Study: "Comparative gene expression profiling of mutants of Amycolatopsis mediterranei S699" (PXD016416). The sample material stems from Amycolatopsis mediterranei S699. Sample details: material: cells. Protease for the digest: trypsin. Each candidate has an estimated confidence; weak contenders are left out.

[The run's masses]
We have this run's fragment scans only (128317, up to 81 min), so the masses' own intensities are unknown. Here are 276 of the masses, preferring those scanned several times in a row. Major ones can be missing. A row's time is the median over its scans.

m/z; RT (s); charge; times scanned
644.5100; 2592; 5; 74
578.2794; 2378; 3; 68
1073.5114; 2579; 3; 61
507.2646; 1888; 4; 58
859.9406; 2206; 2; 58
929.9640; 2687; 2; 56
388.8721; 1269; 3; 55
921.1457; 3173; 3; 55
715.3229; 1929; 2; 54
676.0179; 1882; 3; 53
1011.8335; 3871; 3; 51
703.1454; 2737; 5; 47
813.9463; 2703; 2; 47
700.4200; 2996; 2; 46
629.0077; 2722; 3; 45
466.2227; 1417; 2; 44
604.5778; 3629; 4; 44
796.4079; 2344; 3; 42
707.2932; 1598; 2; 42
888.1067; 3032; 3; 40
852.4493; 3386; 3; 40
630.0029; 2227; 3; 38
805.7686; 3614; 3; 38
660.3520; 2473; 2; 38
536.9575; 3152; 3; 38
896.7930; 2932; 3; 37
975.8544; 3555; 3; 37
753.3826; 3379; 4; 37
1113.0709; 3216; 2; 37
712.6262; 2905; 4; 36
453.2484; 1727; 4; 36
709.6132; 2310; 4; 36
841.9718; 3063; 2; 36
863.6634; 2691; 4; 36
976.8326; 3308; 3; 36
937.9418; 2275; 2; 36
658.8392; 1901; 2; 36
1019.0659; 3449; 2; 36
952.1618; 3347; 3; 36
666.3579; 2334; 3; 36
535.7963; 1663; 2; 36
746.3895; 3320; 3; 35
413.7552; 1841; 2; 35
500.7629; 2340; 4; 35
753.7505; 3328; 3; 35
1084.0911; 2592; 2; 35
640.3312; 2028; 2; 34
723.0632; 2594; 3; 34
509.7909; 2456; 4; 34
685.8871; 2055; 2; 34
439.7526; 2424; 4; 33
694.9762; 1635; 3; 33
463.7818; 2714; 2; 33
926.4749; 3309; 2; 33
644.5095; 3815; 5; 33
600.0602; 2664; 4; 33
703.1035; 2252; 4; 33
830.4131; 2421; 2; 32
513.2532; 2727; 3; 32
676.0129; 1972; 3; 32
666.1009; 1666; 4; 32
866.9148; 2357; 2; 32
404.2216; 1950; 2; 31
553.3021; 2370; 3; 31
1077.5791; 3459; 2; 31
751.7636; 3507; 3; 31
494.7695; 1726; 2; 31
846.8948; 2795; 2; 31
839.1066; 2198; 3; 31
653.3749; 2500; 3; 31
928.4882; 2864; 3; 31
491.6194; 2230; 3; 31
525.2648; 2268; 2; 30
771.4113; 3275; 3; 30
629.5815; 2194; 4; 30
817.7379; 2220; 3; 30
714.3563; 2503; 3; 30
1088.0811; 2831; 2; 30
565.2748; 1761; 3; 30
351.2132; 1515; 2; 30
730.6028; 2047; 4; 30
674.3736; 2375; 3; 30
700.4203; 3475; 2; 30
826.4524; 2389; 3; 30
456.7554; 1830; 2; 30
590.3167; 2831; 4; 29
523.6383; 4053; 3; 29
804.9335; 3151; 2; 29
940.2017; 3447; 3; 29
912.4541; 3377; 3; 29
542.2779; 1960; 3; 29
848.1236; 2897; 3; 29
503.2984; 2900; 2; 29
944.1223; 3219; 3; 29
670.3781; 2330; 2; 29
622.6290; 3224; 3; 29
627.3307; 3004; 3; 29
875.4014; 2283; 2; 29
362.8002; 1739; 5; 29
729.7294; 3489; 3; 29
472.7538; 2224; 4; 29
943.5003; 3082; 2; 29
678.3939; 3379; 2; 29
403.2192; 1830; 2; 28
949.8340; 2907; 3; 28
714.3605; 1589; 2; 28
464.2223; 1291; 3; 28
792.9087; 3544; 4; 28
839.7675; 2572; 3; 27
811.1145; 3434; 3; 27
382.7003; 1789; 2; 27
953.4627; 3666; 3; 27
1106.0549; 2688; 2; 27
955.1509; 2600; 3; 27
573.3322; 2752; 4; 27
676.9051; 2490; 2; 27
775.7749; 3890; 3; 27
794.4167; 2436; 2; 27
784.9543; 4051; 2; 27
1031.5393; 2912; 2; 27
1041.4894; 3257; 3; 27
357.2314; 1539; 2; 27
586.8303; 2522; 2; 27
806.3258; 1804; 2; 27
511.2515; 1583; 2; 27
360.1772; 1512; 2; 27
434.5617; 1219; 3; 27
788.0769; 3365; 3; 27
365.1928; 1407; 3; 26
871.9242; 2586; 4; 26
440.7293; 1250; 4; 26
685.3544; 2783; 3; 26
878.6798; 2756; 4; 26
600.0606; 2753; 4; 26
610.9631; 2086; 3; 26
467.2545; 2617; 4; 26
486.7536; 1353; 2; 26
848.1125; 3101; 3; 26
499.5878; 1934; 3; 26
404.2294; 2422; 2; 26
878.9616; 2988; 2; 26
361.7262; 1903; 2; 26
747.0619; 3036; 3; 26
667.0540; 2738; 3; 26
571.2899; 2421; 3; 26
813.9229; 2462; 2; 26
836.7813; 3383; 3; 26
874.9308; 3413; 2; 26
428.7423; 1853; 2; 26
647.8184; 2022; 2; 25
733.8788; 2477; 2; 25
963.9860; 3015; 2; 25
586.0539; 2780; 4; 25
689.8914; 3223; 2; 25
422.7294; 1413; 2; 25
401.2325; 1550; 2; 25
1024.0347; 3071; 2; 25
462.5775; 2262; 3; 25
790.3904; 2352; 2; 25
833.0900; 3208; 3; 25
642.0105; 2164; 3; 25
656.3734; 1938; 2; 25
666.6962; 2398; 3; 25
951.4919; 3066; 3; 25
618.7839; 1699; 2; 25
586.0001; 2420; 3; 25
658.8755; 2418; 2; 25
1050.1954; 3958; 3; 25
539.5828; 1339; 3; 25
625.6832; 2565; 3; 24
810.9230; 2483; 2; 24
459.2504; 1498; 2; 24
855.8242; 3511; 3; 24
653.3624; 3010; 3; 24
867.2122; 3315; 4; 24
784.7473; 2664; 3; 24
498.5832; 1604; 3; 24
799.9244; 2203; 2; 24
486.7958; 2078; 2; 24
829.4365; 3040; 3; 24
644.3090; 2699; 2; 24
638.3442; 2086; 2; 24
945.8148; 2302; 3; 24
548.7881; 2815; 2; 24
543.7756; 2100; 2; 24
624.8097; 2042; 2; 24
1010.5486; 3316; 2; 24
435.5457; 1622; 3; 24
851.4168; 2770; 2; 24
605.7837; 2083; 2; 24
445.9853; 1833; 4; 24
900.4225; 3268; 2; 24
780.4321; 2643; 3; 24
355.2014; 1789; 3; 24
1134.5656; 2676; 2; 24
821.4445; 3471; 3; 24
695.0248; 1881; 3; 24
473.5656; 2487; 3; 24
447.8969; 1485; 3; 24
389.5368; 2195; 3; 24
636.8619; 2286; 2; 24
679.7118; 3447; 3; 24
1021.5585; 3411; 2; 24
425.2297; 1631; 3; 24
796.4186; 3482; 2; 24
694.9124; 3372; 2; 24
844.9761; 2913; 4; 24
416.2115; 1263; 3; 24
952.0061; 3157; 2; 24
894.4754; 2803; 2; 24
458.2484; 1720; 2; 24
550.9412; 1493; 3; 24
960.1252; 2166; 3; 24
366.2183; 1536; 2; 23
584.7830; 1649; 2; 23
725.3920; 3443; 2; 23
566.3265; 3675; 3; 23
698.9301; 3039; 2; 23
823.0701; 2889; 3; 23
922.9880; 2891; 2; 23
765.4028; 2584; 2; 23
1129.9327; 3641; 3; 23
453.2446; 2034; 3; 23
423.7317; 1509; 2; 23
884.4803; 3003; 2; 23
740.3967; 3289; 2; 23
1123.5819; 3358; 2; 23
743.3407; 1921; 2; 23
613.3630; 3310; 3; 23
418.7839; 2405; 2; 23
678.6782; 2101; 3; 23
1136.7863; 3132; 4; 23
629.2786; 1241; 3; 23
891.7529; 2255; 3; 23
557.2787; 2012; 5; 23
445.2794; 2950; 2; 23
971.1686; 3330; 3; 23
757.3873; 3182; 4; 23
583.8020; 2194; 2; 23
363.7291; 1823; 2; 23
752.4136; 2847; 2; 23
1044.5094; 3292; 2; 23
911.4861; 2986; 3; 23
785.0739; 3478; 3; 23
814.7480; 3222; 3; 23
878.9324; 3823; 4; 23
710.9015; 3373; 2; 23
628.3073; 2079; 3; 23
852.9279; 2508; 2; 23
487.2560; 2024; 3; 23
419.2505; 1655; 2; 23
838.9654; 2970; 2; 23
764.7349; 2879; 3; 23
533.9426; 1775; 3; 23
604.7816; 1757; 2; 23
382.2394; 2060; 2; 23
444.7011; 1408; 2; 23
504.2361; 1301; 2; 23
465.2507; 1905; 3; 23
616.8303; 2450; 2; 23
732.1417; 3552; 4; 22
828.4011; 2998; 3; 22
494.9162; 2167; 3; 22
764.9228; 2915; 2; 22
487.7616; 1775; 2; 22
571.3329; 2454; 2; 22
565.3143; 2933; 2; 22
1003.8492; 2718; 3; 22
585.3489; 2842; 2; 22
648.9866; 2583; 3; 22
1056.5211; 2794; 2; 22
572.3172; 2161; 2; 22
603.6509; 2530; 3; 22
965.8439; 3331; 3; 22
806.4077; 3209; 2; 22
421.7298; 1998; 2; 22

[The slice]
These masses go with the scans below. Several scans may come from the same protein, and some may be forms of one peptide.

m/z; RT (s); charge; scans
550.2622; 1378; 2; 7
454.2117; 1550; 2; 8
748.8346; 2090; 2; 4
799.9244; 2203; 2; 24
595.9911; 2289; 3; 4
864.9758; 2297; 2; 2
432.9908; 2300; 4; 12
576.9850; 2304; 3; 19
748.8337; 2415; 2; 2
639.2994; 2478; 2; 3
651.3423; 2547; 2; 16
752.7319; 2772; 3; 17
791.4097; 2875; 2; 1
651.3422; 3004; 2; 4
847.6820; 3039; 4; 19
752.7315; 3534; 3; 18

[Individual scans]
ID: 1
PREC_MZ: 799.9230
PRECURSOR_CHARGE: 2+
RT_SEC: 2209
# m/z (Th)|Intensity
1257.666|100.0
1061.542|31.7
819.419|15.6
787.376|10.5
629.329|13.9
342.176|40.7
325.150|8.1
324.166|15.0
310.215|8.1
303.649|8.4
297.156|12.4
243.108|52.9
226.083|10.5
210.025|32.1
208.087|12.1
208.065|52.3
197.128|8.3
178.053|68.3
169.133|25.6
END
First choice: QNVPVLEGTSAEGVAK
Confidence: 90%
From: Transketolase (RAM_14275, A0A9R0NVE1)
Matched peaks:
819.419 → y9
1061.542 → y11 +LE
1257.666 → y13 +PV
243.108 → b2 +QN
342.176 → b3 +V
226.083 → b2-NH3
324.166 → b3-H2O
325.150 → b3-NH3
169.133 → int VP-CO
197.128 → int VP

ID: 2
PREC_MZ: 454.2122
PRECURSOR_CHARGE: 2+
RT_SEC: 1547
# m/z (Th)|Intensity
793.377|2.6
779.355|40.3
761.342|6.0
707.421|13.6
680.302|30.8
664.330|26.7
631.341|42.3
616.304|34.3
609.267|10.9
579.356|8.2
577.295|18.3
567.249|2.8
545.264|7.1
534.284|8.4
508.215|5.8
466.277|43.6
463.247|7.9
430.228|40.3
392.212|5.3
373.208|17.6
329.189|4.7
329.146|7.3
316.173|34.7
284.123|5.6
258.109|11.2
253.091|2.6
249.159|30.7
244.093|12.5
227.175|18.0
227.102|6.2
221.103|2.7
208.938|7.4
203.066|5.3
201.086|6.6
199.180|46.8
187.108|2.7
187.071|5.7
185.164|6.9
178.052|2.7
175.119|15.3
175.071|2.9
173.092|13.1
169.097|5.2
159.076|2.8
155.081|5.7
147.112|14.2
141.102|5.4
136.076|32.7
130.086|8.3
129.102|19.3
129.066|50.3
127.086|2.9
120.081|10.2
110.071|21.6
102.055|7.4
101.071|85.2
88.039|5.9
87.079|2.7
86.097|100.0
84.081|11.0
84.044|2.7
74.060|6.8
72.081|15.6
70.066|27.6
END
First choice: GADSFGPEK
Confidence: 99%
From: Transketolase (RAM_14275, A0A9R0NVE1)
Matched peaks:
147.112 → y1 +K
373.208 → y3 +PE
430.228 → y4 +G
577.295 → y5 +F
664.330 → y6 +S
779.355 → y7 +D
129.066 → b2 +GA
244.093 → b3 +D
129.102 → y1-H2O
130.086 → y1-NH3
761.342 → y7-H2O
101.071 → a2
284.123 → int GPE
70.066 → imm P
84.044 → imm E-H2O
84.081 → imm K-NH3
88.039 → imm D
102.055 → imm E
120.081 → imm F

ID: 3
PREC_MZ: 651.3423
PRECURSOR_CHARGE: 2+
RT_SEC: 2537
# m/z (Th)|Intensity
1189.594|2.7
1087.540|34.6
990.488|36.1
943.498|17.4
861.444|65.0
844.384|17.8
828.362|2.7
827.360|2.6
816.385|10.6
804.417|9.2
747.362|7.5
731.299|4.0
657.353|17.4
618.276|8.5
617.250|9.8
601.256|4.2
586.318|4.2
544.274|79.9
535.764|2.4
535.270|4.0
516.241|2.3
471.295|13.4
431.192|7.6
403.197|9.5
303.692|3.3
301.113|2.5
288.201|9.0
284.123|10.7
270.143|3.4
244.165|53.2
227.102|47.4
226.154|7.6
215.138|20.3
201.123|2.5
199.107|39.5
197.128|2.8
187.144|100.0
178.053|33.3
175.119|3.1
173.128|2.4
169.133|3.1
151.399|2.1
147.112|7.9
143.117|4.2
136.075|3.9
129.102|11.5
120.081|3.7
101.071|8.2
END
First choice: TLPEGFADNLPK
Confidence: 99%
From: Transketolase (RAM_14275, A0A9R0NVE1)
Matched peaks:
147.112 → y1 +K
244.165 → y2 +P
471.295 → y4 +NL
586.318 → y5 +D
657.353 → y6 +A
804.417 → y7 +F
861.444 → y8 +G
990.488 → y9 +E
1087.540 → y10 +P
544.274 → y10++
215.138 → b2 +TL
129.102 → y1-H2O
226.154 → y2-H2O
535.270 → y10-H2O++
535.764 → y10-NH3++
197.128 → b2-H2O
187.144 → a2
199.107 → int PE-CO
227.102 → int PE
284.123 → int PEG
301.113 → int ADN
431.192 → int PEGF
617.250 → int PEGFAD
120.081 → imm F

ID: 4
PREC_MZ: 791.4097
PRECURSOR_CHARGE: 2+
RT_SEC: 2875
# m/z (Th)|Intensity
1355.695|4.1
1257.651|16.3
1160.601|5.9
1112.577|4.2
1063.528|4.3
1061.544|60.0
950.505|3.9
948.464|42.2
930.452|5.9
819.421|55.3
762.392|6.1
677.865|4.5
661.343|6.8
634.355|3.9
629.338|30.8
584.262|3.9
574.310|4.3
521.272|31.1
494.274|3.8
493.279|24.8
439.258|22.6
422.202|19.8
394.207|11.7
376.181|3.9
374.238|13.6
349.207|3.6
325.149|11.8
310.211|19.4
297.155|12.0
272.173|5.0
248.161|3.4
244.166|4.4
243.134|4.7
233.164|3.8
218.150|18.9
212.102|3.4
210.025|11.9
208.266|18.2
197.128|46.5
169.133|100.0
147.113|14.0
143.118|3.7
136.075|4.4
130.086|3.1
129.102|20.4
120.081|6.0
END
Against scan 1, the neutral mass is about 17.03 Da lighter. Shared peaks include that scan's y9, y11 and y13. Shifted by that mass: scan 1's b3 to 325.149.
First choice: [-17.0265]-QNVPVLEGTSAEGVAK
Confidence: 99%
From: Transketolase (RAM_14275, A0A9R0NVE1)
Matched peaks:
147.113 → y1 +K
218.150 → y2 +A
374.238 → y4 +GV
574.310 → y6 +AE
661.343 → y7 +S
762.392 → y8 +T
819.421 → y9 +G
948.464 → y10 +E
1061.544 → y11 +L
1160.601 → y12 +V
1257.651 → y13 +P
629.338 → y13++
325.149 → b3 +[-17.0265]-QNV
422.202 → b4 +P
521.272 → b5 +V
634.355 → b6 +L
129.102 → y1-H2O
130.086 → y1-NH3
930.452 → y10-H2O
297.155 → a3
394.207 → a4
169.133 → int VP-CO
197.128 → int VP
243.134 → int LE
310.211 → int PVL

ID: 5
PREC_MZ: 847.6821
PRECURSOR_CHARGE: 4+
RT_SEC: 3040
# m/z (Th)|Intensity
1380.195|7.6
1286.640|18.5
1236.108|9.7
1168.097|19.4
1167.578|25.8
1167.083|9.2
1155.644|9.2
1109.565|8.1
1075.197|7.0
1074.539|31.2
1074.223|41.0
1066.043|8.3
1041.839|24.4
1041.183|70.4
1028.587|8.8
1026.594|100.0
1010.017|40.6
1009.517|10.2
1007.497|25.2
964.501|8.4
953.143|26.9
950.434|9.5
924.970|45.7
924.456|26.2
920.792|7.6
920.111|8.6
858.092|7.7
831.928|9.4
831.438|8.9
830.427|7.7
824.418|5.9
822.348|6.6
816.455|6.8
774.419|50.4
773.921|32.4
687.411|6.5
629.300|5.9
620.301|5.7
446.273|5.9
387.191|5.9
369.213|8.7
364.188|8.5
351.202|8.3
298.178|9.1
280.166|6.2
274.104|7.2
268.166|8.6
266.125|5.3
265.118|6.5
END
First choice: APVTYVWTHDSIGLGEDGPTHQPIEQLSALR
Confidence: 90%
From: Transketolase (RAM_14275, A0A9R0NVE1)
Matched peaks:
446.273 → y4
687.411 → y6 +QL
816.455 → y7 +E
1026.594 → y9 +PI
773.921 → y14++
831.438 → y15++ +D
924.456 → y17++ +GE
1009.517 → y19++ +GL
1066.043 → y20++ +I
1109.565 → y21++ +S
1167.083 → y22++ +D
268.166 → b3 +APV
369.213 → b4 +T
629.300 → b11++
1286.640 → b24++
858.092 → b24+++
351.202 → b4-H2O
620.301 → b11-H2O++
280.166 → int PVT-H2O
298.178 → int PVT
364.188 → int VTY
774.419 → y14++ isotope

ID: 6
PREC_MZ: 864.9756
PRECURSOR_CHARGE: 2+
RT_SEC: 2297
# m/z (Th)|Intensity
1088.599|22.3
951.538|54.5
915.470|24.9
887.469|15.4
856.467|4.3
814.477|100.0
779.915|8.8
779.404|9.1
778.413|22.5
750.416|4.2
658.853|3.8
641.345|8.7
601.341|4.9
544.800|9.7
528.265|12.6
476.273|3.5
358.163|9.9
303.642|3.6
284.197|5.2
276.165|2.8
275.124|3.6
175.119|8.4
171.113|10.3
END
First choice: AVLEDIHHPSGLALTR
Confidence: 99%
From: Transketolase (RAM_14275, A0A9R0NVE1)
Matched peaks:
175.119 → y1 +R
276.165 → y2 +T
814.477 → y8
951.538 → y9 +H
476.273 → y9++
1088.599 → y10 +H
544.800 → y10++
601.341 → y11++ +I
658.853 → y12++ +D
779.915 → y14++ +LE
171.113 → b2 +AV
284.197 → b3 +L
528.265 → b5 +ED
641.345 → b6 +I
778.413 → b7 +H
915.470 → b8 +H
750.416 → a7
887.469 → a8
856.467 → p-NH3++
275.124 → int HH
358.163 → int LED

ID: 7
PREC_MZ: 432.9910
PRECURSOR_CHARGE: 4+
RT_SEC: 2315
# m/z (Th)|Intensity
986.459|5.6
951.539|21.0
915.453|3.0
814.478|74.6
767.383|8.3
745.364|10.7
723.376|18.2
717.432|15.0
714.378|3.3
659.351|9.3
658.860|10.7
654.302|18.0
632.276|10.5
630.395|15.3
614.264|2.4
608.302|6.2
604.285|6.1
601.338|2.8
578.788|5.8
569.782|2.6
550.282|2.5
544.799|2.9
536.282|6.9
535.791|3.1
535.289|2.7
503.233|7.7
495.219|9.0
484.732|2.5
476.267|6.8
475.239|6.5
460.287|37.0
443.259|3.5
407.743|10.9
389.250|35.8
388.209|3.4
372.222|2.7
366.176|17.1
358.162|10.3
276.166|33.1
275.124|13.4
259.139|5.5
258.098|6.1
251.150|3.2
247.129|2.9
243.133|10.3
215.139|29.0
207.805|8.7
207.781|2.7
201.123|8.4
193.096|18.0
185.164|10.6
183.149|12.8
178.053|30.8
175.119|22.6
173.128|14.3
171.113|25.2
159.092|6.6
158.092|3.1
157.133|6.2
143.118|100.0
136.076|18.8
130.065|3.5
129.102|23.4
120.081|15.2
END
Same neutral mass as scan 6, at another charge and at about the same time. The peaks in common include that scan's y1, y2, y8, y9, y9++, y10++, y11++ and y12++.
First choice: AVLEDIHHPSGLALTR
Confidence: 99%
From: Transketolase (RAM_14275, A0A9R0NVE1)
Matched peaks:
175.119 → y1 +R
276.166 → y2 +T
389.250 → y3 +L
460.287 → y4 +A
630.395 → y6 +GL
717.432 → y7 +S
814.478 → y8 +P
407.743 → y8++
951.539 → y9 +H
476.267 → y9++
544.799 → y10++ +H
601.338 → y11++ +I
658.860 → y12++ +D
723.376 → y13++ +E
171.113 → b2 +AV
915.453 → b8
550.282 → b10++ +PS
578.788 → b11++ +G
158.092 → y1-NH3
259.139 → y2-NH3
372.222 → y3-NH3
443.259 → y4-NH3
535.791 → y10-H2O++
536.282 → y10-NH3++
714.378 → y13-H2O++
569.782 → b11-H2O++
143.118 → a2
215.139 → int LT
243.133 → int LE
247.129 → int HH-CO
251.150 → int IH
275.124 → int HH
358.162 → int LED
366.176 → int DIH
388.209 → int IHH
495.219 → int EDIH
503.233 → int DIHH

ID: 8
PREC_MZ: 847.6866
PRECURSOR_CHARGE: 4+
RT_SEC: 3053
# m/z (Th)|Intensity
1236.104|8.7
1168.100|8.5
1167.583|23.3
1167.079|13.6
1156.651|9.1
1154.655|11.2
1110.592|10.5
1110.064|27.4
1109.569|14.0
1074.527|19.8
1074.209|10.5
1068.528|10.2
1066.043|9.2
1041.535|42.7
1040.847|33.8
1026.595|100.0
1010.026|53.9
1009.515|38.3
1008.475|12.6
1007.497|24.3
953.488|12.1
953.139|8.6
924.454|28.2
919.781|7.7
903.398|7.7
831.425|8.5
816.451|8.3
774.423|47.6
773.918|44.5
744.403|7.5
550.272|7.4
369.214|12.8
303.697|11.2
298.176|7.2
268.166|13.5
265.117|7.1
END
The same precursor as scan 5 and at about the same time. Shared peaks include scan 5's y9, y14++, y15++, y17++, y19++, y20++, y21++ and y22++.
First choice: APVTYVWTHDSIGLGEDGPTHQPIEQLSALR
Confidence: 90%
From: Transketolase (RAM_14275, A0A9R0NVE1)
Matched peaks:
816.451 → y7
1026.595 → y9 +PI
1154.655 → y10 +Q
773.918 → y14++
831.425 → y15++ +D
924.454 → y17++ +GE
1009.515 → y19++ +GL
1066.043 → y20++ +I
1109.569 → y21++ +S
1167.079 → y22++ +D
919.781 → y25+++ +WTH
1040.847 → y28+++ +TYV
268.166 → b3 +APV
369.214 → b4 +T
265.117 → int TY
298.176 → int PVT
774.423 → y14++ isotope
1110.064 → y21++ isotope
1167.583 → y22++ isotope

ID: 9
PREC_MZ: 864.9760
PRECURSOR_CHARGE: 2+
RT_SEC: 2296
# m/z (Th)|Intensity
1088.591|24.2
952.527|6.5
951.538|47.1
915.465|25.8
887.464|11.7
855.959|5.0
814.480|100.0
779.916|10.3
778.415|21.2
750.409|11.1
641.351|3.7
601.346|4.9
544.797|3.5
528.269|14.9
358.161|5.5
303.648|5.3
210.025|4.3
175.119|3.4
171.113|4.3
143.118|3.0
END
Same precursor as scan 6 and at about the same time. Shared peaks include scan 6's b8, y1, y8, y9, y10, y10++, y11++ and y14++.
First choice: AVLEDIHHPSGLALTR
Confidence: 90%
From: Transketolase (RAM_14275, A0A9R0NVE1)
Matched peaks:
175.119 → y1 +R
814.480 → y8
951.538 → y9 +H
1088.591 → y10 +H
544.797 → y10++
601.346 → y11++ +I
779.916 → y14++ +LED
171.113 → b2 +AV
528.269 → b5 +LED
641.351 → b6 +I
778.415 → b7 +H
915.465 → b8 +H
143.118 → a2
855.959 → p-H2O++
358.161 → int LED

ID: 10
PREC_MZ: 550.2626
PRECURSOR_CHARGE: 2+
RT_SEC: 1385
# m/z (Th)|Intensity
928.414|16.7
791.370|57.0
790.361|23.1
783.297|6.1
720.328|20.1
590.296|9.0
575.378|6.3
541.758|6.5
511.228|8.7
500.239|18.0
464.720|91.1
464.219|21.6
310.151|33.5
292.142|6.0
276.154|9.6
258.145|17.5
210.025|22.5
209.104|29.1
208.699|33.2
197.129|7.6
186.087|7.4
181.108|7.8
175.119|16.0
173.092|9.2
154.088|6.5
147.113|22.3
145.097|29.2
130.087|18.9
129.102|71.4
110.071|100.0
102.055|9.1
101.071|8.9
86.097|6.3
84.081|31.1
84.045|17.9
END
First choice: TAHAEWQEK
Confidence: 99%
From: Transketolase (RAM_14275, A0A9R0NVE1)
Matched peaks:
147.113 → y1 +K
276.154 → y2 +E
590.296 → y4 +WQ
464.219 → y7++ +HAE
173.092 → b2 +TA
310.151 → b3 +H
129.102 → y1-H2O
130.087 → y1-NH3
258.145 → y2-H2O
292.142 → b3-H2O
145.097 → a2
84.045 → imm E-H2O
84.081 → imm K-NH3
101.071 → imm Q
102.055 → imm E
110.071 → imm H

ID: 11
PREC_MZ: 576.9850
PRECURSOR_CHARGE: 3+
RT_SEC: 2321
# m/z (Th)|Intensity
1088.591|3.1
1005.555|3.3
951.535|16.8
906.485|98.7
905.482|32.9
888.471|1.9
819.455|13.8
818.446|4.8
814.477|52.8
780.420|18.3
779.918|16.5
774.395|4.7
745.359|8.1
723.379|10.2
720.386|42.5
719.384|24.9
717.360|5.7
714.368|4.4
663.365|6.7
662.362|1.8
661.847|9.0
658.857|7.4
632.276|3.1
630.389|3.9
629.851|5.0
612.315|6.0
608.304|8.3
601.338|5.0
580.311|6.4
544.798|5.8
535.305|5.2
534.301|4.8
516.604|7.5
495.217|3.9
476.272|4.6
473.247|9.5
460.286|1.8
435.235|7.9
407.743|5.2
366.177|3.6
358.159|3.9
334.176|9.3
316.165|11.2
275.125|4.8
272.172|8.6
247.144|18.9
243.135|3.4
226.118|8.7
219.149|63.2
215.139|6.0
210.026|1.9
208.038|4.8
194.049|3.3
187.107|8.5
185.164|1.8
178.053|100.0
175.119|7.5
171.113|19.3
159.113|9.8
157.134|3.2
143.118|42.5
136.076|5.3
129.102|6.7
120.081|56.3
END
Same neutral mass as scan 7, in a different charge state and at about the same time. Recurring here: that scan's y8, y8++, y9, y9++, y10++, y11++, y12++ and y13++.
First choice: AVLEDIHHPSGLALTR
Confidence: 99%
From: Transketolase (RAM_14275, A0A9R0NVE1)
Matched peaks:
175.119 → y1 +R
460.286 → y4 +ALT
630.389 → y6 +GL
814.477 → y8 +PS
407.743 → y8++
951.535 → y9 +H
476.272 → y9++
1088.591 → y10 +H
544.798 → y10++
601.338 → y11++ +I
658.857 → y12++ +D
723.379 → y13++ +E
779.918 → y14++ +L
171.113 → b2 +AV
714.368 → y13-H2O++
661.847 → b13-H2O++
143.118 → a2
358.159 → int LED
366.177 → int DIH
495.217 → int EDIH
780.420 → y14++ isotope

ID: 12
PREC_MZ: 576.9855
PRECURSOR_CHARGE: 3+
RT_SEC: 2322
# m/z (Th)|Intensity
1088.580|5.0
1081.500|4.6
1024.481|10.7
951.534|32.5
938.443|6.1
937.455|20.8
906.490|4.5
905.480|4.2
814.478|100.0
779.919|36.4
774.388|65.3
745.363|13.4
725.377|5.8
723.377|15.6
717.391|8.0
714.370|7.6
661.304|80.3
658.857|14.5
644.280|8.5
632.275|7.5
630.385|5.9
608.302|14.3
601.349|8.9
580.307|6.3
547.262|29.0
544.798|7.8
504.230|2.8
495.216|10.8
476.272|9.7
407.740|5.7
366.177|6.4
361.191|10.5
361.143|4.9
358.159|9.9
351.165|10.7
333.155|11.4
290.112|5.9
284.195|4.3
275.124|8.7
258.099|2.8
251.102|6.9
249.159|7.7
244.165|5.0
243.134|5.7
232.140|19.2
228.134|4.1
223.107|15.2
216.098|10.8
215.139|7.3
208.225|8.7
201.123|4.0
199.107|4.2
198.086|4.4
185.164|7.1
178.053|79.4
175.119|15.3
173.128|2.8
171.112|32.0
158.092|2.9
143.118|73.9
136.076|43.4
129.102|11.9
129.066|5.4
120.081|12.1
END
The same neutral mass as scan 7, at another charge and at about the same time. The peaks in common include that scan's y8, y8++, y9, y9++, y10++, y11++, y12++ and y13++.
First choice: AVLEDIHHPSGLALTR
Confidence: 99%
From: Transketolase (RAM_14275, A0A9R0NVE1)
Matched peaks:
175.119 → y1 +R
630.385 → y6
814.478 → y8 +PS
407.740 → y8++
951.534 → y9 +H
476.272 → y9++
544.798 → y10++ +H
601.349 → y11++ +I
658.857 → y12++ +D
723.377 → y13++ +E
779.919 → y14++ +L
171.112 → b2 +AV
284.195 → b3 +L
158.092 → y1-NH3
714.370 → y13-H2O++
143.118 → a2
358.159 → int LED
366.177 → int DIH
495.216 → int EDIH

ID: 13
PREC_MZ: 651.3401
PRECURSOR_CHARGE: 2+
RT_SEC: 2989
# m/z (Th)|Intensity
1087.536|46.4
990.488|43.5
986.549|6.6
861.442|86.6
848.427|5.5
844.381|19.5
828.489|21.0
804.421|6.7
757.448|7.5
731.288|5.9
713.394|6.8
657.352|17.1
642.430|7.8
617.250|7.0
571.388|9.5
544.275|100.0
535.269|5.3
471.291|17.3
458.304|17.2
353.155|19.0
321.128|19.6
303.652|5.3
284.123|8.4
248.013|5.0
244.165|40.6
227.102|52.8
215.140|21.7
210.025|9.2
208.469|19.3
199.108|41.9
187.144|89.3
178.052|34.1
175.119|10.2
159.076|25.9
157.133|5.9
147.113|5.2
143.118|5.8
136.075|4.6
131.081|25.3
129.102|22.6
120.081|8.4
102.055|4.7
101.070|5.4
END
Same precursor as scan 3, but 8 min later. Shared peaks include that scan's y2, y4, y6, y7, y8, y9, y10 and y10++.
First choice: TLPEGFADNLPK
Confidence: 99%
From: Transketolase (RAM_14275, A0A9R0NVE1)
Matched peaks:
147.113 → y1 +K
244.165 → y2 +P
471.291 → y4 +NL
657.352 → y6 +AD
804.421 → y7 +F
861.442 → y8 +G
990.488 → y9 +E
1087.536 → y10 +P
544.275 → y10++
215.140 → b2 +TL
129.102 → y1-H2O
535.269 → y10-H2O++
187.144 → a2
199.108 → int PE-CO
227.102 → int PE
284.123 → int PEG
102.055 → imm E
120.081 → imm F

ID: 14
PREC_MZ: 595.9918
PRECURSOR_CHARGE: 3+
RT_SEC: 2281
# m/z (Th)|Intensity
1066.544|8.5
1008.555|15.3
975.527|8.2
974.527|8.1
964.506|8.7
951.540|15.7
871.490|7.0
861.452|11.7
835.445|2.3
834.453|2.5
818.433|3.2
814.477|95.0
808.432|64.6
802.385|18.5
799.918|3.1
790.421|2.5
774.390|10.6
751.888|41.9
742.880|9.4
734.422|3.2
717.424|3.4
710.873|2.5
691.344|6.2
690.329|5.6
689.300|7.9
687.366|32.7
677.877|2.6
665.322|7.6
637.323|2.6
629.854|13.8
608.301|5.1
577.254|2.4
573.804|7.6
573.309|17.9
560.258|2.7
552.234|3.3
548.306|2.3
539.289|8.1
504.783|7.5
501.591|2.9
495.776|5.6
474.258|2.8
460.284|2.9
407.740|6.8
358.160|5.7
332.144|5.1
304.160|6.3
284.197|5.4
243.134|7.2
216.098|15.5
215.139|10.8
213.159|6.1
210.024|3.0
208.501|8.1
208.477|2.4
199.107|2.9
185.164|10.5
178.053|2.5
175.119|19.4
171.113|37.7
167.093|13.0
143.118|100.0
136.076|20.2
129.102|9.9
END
Against scan 9, the neutral mass is about 57.02 Da heavier. Recurring here: that scan's b2, y1 and y8. Shifted by that mass, divided by the ion's charge: scan 9's y9 to 1008.555, y10++ to 573.309, y11++ to 629.854, y14++ to 808.432.
First choice: AVLEDIHH[+57.0215]PSGLALTR
Confidence: 70%
Runners-up: anything else (30%)
From: Transketolase (RAM_14275, A0A9R0NVE1), if the peptide is right
Matched peaks:
175.119 → y1 +R
460.284 → y4 +ALT
717.424 → y7 +SGL
814.477 → y8 +P
407.740 → y8++
1008.555 → y9 +H[+57.0215]
504.783 → y9++
573.309 → y10++ +H
629.854 → y11++ +I
687.366 → y12++ +D
751.888 → y13++ +E
501.591 → y13+++
808.432 → y14++ +L
539.289 → y14+++
171.113 → b2 +AV
284.197 → b3 +L
495.776 → y9-H2O++
742.880 → y13-H2O++
799.918 → y14-NH3++
143.118 → a2
185.164 → int VL-CO
213.159 → int VL
215.139 → int LT
243.134 → int LE
332.144 → int HH[+57.0215]
358.160 → int LED
560.258 → int DIHH[+57.0215]

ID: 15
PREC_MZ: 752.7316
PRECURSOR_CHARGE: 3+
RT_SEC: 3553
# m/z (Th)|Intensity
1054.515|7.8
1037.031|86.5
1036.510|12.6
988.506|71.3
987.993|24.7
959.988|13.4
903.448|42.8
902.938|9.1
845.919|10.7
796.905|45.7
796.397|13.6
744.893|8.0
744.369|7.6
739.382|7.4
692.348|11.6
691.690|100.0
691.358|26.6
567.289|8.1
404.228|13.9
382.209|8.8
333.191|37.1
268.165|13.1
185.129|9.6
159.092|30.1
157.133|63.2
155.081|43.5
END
First choice: AIPGLNVVRPADANETAYAWK
Confidence: 90%
From: Transketolase (RAM_14275, A0A9R0NVE1)
Matched peaks:
333.191 → y2 +WK
404.228 → y3 +A
567.289 → y4 +Y
739.382 → y6 +TA
796.397 → y14++
845.919 → y15++ +V
902.938 → y16++ +N
987.993 → y18++ +GL
691.358 → y19+++ +P
185.129 → b2 +AI
157.133 → a2
268.165 → int IPG
382.209 → int PGLN
159.092 → imm W

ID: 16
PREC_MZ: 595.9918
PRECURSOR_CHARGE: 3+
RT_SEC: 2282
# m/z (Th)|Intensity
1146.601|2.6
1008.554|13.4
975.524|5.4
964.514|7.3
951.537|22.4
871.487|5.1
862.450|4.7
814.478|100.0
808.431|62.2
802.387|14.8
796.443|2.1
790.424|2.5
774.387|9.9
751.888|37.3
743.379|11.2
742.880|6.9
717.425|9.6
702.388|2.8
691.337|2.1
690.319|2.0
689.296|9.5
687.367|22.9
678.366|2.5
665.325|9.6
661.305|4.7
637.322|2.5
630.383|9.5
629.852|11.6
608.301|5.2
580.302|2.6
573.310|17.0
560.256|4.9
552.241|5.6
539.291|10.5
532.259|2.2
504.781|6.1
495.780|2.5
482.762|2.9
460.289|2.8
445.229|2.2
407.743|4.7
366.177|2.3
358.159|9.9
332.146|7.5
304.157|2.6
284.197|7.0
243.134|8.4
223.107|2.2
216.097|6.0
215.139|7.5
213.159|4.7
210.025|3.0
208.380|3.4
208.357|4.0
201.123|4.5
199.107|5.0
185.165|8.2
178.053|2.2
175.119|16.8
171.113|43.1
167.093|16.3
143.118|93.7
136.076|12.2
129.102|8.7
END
Relative to scan 9, the neutral mass is about 57.02 Da heavier. The peaks in common include scan 9's b2, y1 and y8. Shifted by that mass, divided by the ion's charge: that scan's y9 to 1008.554, y10++ to 573.310, y11++ to 629.852, y14++ to 808.431.
First choice: AVLEDIHH[+57.0215]PSGLALTR
Confidence: 70%
Runners-up: AVLEDIH[+57.0215]HPSGLALTR (5%); anything else (25%)
From: Transketolase (RAM_14275, A0A9R0NVE1), if the peptide is right
Matched peaks under the best match:
175.119 → y1 +R
460.289 → y4 +ALT
717.425 → y7 +SGL
814.478 → y8 +P
407.743 → y8++
1008.554 → y9 +H[+57.0215]
504.781 → y9++
573.310 → y10++ +H
629.852 → y11++ +I
687.367 → y12++ +D
751.888 → y13++ +E
808.431 → y14++ +L
539.291 → y14+++
171.113 → b2 +AV
284.197 → b3 +L
495.780 → y9-H2O++
678.366 → y12-H2O++
742.880 → y13-H2O++
743.379 → y13-NH3++
143.118 → a2
185.165 → int VL-CO
213.159 → int VL
215.139 → int LT
243.134 → int LE
332.146 → int HH[+57.0215]
358.159 → int LED
366.177 → int DIH
445.229 → int IHH[+57.0215]
560.256 → int DIHH[+57.0215]

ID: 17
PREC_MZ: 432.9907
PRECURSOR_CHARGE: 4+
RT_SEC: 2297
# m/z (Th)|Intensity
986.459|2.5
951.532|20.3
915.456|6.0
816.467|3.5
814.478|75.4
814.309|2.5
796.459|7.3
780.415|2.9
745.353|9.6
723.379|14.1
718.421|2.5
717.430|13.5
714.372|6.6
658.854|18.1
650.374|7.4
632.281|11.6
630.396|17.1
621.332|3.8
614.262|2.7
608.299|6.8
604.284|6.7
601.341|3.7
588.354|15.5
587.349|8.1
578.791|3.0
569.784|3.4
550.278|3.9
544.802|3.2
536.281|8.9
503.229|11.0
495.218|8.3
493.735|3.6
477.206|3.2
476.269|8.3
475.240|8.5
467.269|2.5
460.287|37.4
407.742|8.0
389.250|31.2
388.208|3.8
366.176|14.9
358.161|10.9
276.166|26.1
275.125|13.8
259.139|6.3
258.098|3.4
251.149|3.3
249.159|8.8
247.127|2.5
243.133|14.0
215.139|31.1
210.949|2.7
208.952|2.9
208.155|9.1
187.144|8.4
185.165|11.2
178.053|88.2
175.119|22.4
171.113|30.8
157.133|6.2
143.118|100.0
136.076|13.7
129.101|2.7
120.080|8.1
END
The same neutral mass as scan 11, in a different charge state and at about the same time. Shared peaks include that scan's y8, y8++, y9, y9++, y10++, y11++, y12++ and y13++.
First choice: AVLEDIHHPSGLALTR
Confidence: 99%
From: Transketolase (RAM_14275, A0A9R0NVE1)
Matched peaks:
175.119 → y1 +R
276.166 → y2 +T
389.250 → y3 +L
460.287 → y4 +A
630.396 → y6 +GL
717.430 → y7 +S
814.478 → y8 +P
407.742 → y8++
951.532 → y9 +H
476.269 → y9++
544.802 → y10++ +H
601.341 → y11++ +I
658.854 → y12++ +D
723.379 → y13++ +E
171.113 → b2 +AV
915.456 → b8
550.278 → b10++ +PS
578.791 → b11++ +G
259.139 → y2-NH3
796.459 → y8-H2O
467.269 → y9-H2O++
536.281 → y10-NH3++
714.372 → y13-H2O++
569.784 → b11-H2O++
143.118 → a2
187.144 → int LT-CO
215.139 → int LT
243.133 → int LE
247.127 → int HH-CO
251.149 → int IH
275.125 → int HH
358.161 → int LED
366.176 → int DIH
388.208 → int IHH
495.218 → int EDIH

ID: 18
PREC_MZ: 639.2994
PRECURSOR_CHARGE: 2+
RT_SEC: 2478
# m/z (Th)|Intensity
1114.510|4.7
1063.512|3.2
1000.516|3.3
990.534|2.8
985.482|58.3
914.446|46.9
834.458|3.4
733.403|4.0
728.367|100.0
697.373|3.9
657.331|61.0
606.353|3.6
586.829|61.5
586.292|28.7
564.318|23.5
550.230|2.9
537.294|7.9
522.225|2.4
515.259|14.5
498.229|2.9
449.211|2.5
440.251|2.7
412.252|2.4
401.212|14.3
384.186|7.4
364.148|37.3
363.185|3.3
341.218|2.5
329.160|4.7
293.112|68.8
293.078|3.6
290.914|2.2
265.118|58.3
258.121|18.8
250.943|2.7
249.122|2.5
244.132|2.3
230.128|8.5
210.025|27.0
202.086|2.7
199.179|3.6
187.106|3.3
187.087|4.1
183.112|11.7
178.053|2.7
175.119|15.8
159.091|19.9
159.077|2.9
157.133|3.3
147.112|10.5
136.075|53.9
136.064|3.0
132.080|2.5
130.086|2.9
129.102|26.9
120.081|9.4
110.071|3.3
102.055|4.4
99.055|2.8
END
First choice: YEAWAAANPER
Confidence: 99%
From: Transketolase (RAM_14275, A0A9R0NVE1)
Matched peaks:
175.119 → y1 +R
401.212 → y3 +PE
515.259 → y4 +N
586.292 → y5 +A
657.331 → y6 +A
728.367 → y7 +A
914.446 → y8 +W
985.482 → y9 +A
1114.510 → y10 +E
293.112 → b2 +YE
364.148 → b3 +A
550.230 → b4 +W
384.186 → y3-NH3
498.229 → y4-NH3
449.211 → y8-NH3++
265.118 → a2
230.128 → int AW-CO
258.121 → int AW
329.160 → int AWA
102.055 → imm E
136.075 → imm Y
159.091 → imm W

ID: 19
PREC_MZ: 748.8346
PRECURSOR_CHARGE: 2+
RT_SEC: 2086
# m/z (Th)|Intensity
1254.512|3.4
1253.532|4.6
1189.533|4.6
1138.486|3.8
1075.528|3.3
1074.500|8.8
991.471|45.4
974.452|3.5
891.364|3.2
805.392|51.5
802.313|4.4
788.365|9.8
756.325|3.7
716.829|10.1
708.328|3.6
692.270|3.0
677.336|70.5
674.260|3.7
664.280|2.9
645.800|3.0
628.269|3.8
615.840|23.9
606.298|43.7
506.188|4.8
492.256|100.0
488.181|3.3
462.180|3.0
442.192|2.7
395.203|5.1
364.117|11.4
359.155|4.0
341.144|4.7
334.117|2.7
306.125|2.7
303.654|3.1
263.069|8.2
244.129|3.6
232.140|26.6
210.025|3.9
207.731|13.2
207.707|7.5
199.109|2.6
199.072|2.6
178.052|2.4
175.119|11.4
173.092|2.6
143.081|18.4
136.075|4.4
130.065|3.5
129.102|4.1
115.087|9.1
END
First choice: AATDM[+15.9949]WQANPYGR
Confidence: 99%
From: Transketolase (RAM_14275, A0A9R0NVE1)
Matched peaks:
175.119 → y1 +R
232.140 → y2 +G
395.203 → y3 +Y
492.256 → y4 +P
606.298 → y5 +N
677.336 → y6 +A
805.392 → y7 +Q
991.471 → y8 +W
1253.532 → y10 +DM[+15.9949]
143.081 → b2 +AA
244.129 → b3 +T
359.155 → b4 +D
506.188 → b5 +M[+15.9949]
692.270 → b6 +W
891.364 → b8 +QA
788.365 → y7-NH3
974.452 → y8-NH3
1189.533 → y10-CH4SO
341.144 → b4-H2O
442.192 → b5-CH4SO
488.181 → b5-H2O
628.269 → b6-CH4SO
674.260 → b6-H2O
756.325 → b7-CH4SO
802.313 → b7-H2O
115.087 → a2
716.829 → p-CH4SO++
173.092 → int AT
263.069 → int DM[+15.9949]
364.117 → int TDM[+15.9949]
462.180 → int M[+15.9949]WQ
136.075 → imm Y

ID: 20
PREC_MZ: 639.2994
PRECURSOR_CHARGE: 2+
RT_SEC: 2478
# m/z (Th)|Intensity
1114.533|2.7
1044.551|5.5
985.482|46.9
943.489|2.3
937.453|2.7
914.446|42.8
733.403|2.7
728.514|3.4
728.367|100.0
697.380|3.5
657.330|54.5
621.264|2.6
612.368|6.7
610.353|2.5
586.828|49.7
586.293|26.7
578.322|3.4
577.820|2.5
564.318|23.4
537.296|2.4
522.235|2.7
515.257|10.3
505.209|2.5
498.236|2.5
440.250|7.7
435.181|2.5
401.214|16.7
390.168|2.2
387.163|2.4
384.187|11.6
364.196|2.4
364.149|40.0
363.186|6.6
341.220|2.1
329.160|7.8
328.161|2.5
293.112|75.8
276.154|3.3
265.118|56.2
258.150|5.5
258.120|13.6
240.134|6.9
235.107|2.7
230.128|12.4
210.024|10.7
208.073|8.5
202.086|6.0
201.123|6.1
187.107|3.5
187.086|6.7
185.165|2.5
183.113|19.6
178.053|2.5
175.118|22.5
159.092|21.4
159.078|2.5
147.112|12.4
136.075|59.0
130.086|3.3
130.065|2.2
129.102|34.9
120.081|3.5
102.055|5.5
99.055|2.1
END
Same precursor as scan 18 and at about the same time. The peaks in common include that scan's y3, y4, y5, y6, y7, y8, y9 and y10.
First choice: YEAWAAANPER
Confidence: 99%
From: Transketolase (RAM_14275, A0A9R0NVE1)
Matched peaks:
175.118 → y1 +R
401.214 → y3 +PE
515.257 → y4 +N
586.293 → y5 +A
657.330 → y6 +A
728.367 → y7 +A
914.446 → y8 +W
985.482 → y9 +A
1114.533 → y10 +E
293.112 → b2 +YE
364.149 → b3 +A
621.264 → b5 +WA
384.187 → y3-NH3
265.118 → a2
328.161 → int AAAN
329.160 → int AWA
387.163 → int EAW
102.055 → imm E
136.075 → imm Y
159.092 → imm W

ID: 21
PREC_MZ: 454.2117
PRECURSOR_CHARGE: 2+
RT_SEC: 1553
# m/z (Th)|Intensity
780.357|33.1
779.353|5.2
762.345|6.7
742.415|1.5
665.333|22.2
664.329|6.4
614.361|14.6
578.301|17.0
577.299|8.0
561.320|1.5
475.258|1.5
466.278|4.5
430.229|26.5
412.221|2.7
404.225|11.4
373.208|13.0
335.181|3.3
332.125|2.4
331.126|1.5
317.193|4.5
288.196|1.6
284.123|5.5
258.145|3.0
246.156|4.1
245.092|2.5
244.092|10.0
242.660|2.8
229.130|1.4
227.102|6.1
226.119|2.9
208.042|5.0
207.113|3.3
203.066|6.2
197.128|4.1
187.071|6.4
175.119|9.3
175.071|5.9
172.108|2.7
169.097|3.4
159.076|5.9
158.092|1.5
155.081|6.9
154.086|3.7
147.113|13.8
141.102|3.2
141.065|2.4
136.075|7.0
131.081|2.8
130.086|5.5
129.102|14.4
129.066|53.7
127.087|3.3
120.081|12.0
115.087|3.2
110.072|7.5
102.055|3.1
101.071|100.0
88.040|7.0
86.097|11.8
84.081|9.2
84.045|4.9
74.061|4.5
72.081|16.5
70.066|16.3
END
Same precursor as scan 2 and at about the same time. Recurring here: scan 2's b2, b3, y1, y3, y4, y5, y6 and y7.
First choice: GADSFGPEK
Confidence: 99%
From: Transketolase (RAM_14275, A0A9R0NVE1)
Matched peaks:
147.113 → y1 +K
373.208 → y3 +PE
430.229 → y4 +G
577.299 → y5 +F
664.329 → y6 +S
779.353 → y7 +D
129.066 → b2 +GA
244.092 → b3 +D
331.126 → b4 +S
129.102 → y1-H2O
130.086 → y1-NH3
258.145 → y2-H2O
412.221 → y4-H2O
101.071 → a2
127.087 → int GP-CO
155.081 → int GP
159.076 → int AD-CO
175.071 → int DS-CO
187.071 → int AD
203.066 → int DS
227.102 → int PE
284.123 → int GPE
70.066 → imm P
84.045 → imm E-H2O
84.081 → imm K-NH3
88.040 → imm D
102.055 → imm E
120.081 → imm F

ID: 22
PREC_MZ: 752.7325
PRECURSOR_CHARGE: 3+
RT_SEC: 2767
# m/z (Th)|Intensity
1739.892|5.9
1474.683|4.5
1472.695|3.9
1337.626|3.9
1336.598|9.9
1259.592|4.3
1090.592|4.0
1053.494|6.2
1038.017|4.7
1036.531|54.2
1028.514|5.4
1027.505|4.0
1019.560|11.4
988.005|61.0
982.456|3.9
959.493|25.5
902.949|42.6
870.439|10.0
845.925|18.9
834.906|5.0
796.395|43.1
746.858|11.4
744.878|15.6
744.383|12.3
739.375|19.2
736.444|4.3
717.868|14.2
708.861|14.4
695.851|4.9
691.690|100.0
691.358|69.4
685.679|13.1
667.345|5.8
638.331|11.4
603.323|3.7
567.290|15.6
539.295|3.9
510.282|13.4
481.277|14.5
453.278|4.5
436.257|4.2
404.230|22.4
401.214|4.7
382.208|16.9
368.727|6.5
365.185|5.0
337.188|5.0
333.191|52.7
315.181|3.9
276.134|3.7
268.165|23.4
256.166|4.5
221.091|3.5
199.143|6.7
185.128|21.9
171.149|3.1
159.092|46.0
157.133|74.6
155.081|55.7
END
The same precursor as scan 15, but 13 min earlier. Recurring here: that scan's y3, y4, y6, y14++, y15++, y16++, y18++ and y19+++.
First choice: AIPGLNVVRPADANETAYAWK
Confidence: 99%
From: Transketolase (RAM_14275, A0A9R0NVE1)
Matched peaks:
333.191 → y2 +WK
404.230 → y3 +A
567.290 → y4 +Y
638.331 → y5 +A
739.375 → y6 +T
982.456 → y8 +NE
1053.494 → y9 +A
1336.598 → y12 +PAD
746.858 → y13++ +R
796.395 → y14++ +V
845.925 → y15++ +V
902.949 → y16++ +N
959.493 → y17++ +L
988.005 → y18++ +G
1036.531 → y19++ +P
691.358 → y19+++
185.128 → b2 +AI
315.181 → y2-H2O
1474.683 → y13-H2O
157.133 → a2
155.081 → int PG
171.149 → int VV-CO
199.143 → int VV
268.165 → int IPG
382.208 → int PGLN
481.277 → int PGLNV
159.092 → imm W
691.690 → y19+++ isotope

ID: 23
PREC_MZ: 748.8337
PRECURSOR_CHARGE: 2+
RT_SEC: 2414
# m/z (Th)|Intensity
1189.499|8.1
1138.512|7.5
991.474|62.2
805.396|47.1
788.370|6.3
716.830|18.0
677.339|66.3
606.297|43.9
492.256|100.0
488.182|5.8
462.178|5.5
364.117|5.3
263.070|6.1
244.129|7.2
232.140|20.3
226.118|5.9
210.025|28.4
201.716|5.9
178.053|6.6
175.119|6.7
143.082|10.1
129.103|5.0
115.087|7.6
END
Same precursor as scan 19, but 5 min later. Recurring here: that scan's b3, y1, y2, y4, y5, y6, y7 and y8.
First choice: AATDM[+15.9949]WQANPYGR
Confidence: 99%
From: Transketolase (RAM_14275, A0A9R0NVE1)
Matched peaks:
175.119 → y1 +R
232.140 → y2 +G
492.256 → y4 +PY
606.297 → y5 +N
677.339 → y6 +A
805.396 → y7 +Q
991.474 → y8 +W
1138.512 → y9 +M[+15.9949]
143.082 → b2 +AA
244.129 → b3 +T
788.370 → y7-NH3
226.118 → b3-H2O
488.182 → b5-H2O
115.087 → a2
716.830 → p-CH4SO++
263.070 → int DM[+15.9949]
364.117 → int TDM[+15.9949]
462.178 → int M[+15.9949]WQ

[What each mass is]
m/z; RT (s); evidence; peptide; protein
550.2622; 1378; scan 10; TAHAEWQEK; Transketolase (A0A9R0NVE1)
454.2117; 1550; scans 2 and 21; GADSFGPEK; Transketolase (A0A9R0NVE1)
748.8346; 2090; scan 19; AATDM[+15.9949]WQANPYGR; Transketolase (A0A9R0NVE1)
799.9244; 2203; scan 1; QNVPVLEGTSAEGVAK; Transketolase (A0A9R0NVE1)
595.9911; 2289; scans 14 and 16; AVLEDIHH[+57.0215]PSGLALTR (uncertain); Transketolase (A0A9R0NVE1), if the peptide is right
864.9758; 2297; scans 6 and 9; AVLEDIHHPSGLALTR; Transketolase (A0A9R0NVE1)
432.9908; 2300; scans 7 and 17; AVLEDIHHPSGLALTR; Transketolase (A0A9R0NVE1)
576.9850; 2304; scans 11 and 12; AVLEDIHHPSGLALTR; Transketolase (A0A9R0NVE1)
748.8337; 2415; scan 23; AATDM[+15.9949]WQANPYGR; Transketolase (A0A9R0NVE1)
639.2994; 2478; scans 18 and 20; YEAWAAANPER; Transketolase (A0A9R0NVE1)
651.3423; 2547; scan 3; TLPEGFADNLPK; Transketolase (A0A9R0NVE1)
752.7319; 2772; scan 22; AIPGLNVVRPADANETAYAWK; Transketolase (A0A9R0NVE1)
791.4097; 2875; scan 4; [-17.0265]-QNVPVLEGTSAEGVAK; Transketolase (A0A9R0NVE1)
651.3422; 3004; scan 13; TLPEGFADNLPK; Transketolase (A0A9R0NVE1)
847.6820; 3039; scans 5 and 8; APVTYVWTHDSIGLGEDGPTHQPIEQLSALR; Transketolase (A0A9R0NVE1)
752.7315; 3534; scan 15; AIPGLNVVRPADANETAYAWK; Transketolase (A0A9R0NVE1)

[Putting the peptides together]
- Scans 1, 2, 3, 4, 5, 6, 7, 8, 9, 10, 11, 12, 13, 15, 17, 18, 19, 20, 21, 22 and 23: 9 peptides of Transketolase (RAM_14275, A0A9R0NVE1). These scans cover residues 329-348, 359-370, 415-436 and 486-569 of its 700 residues. Scans 14 and 16 may belong here too.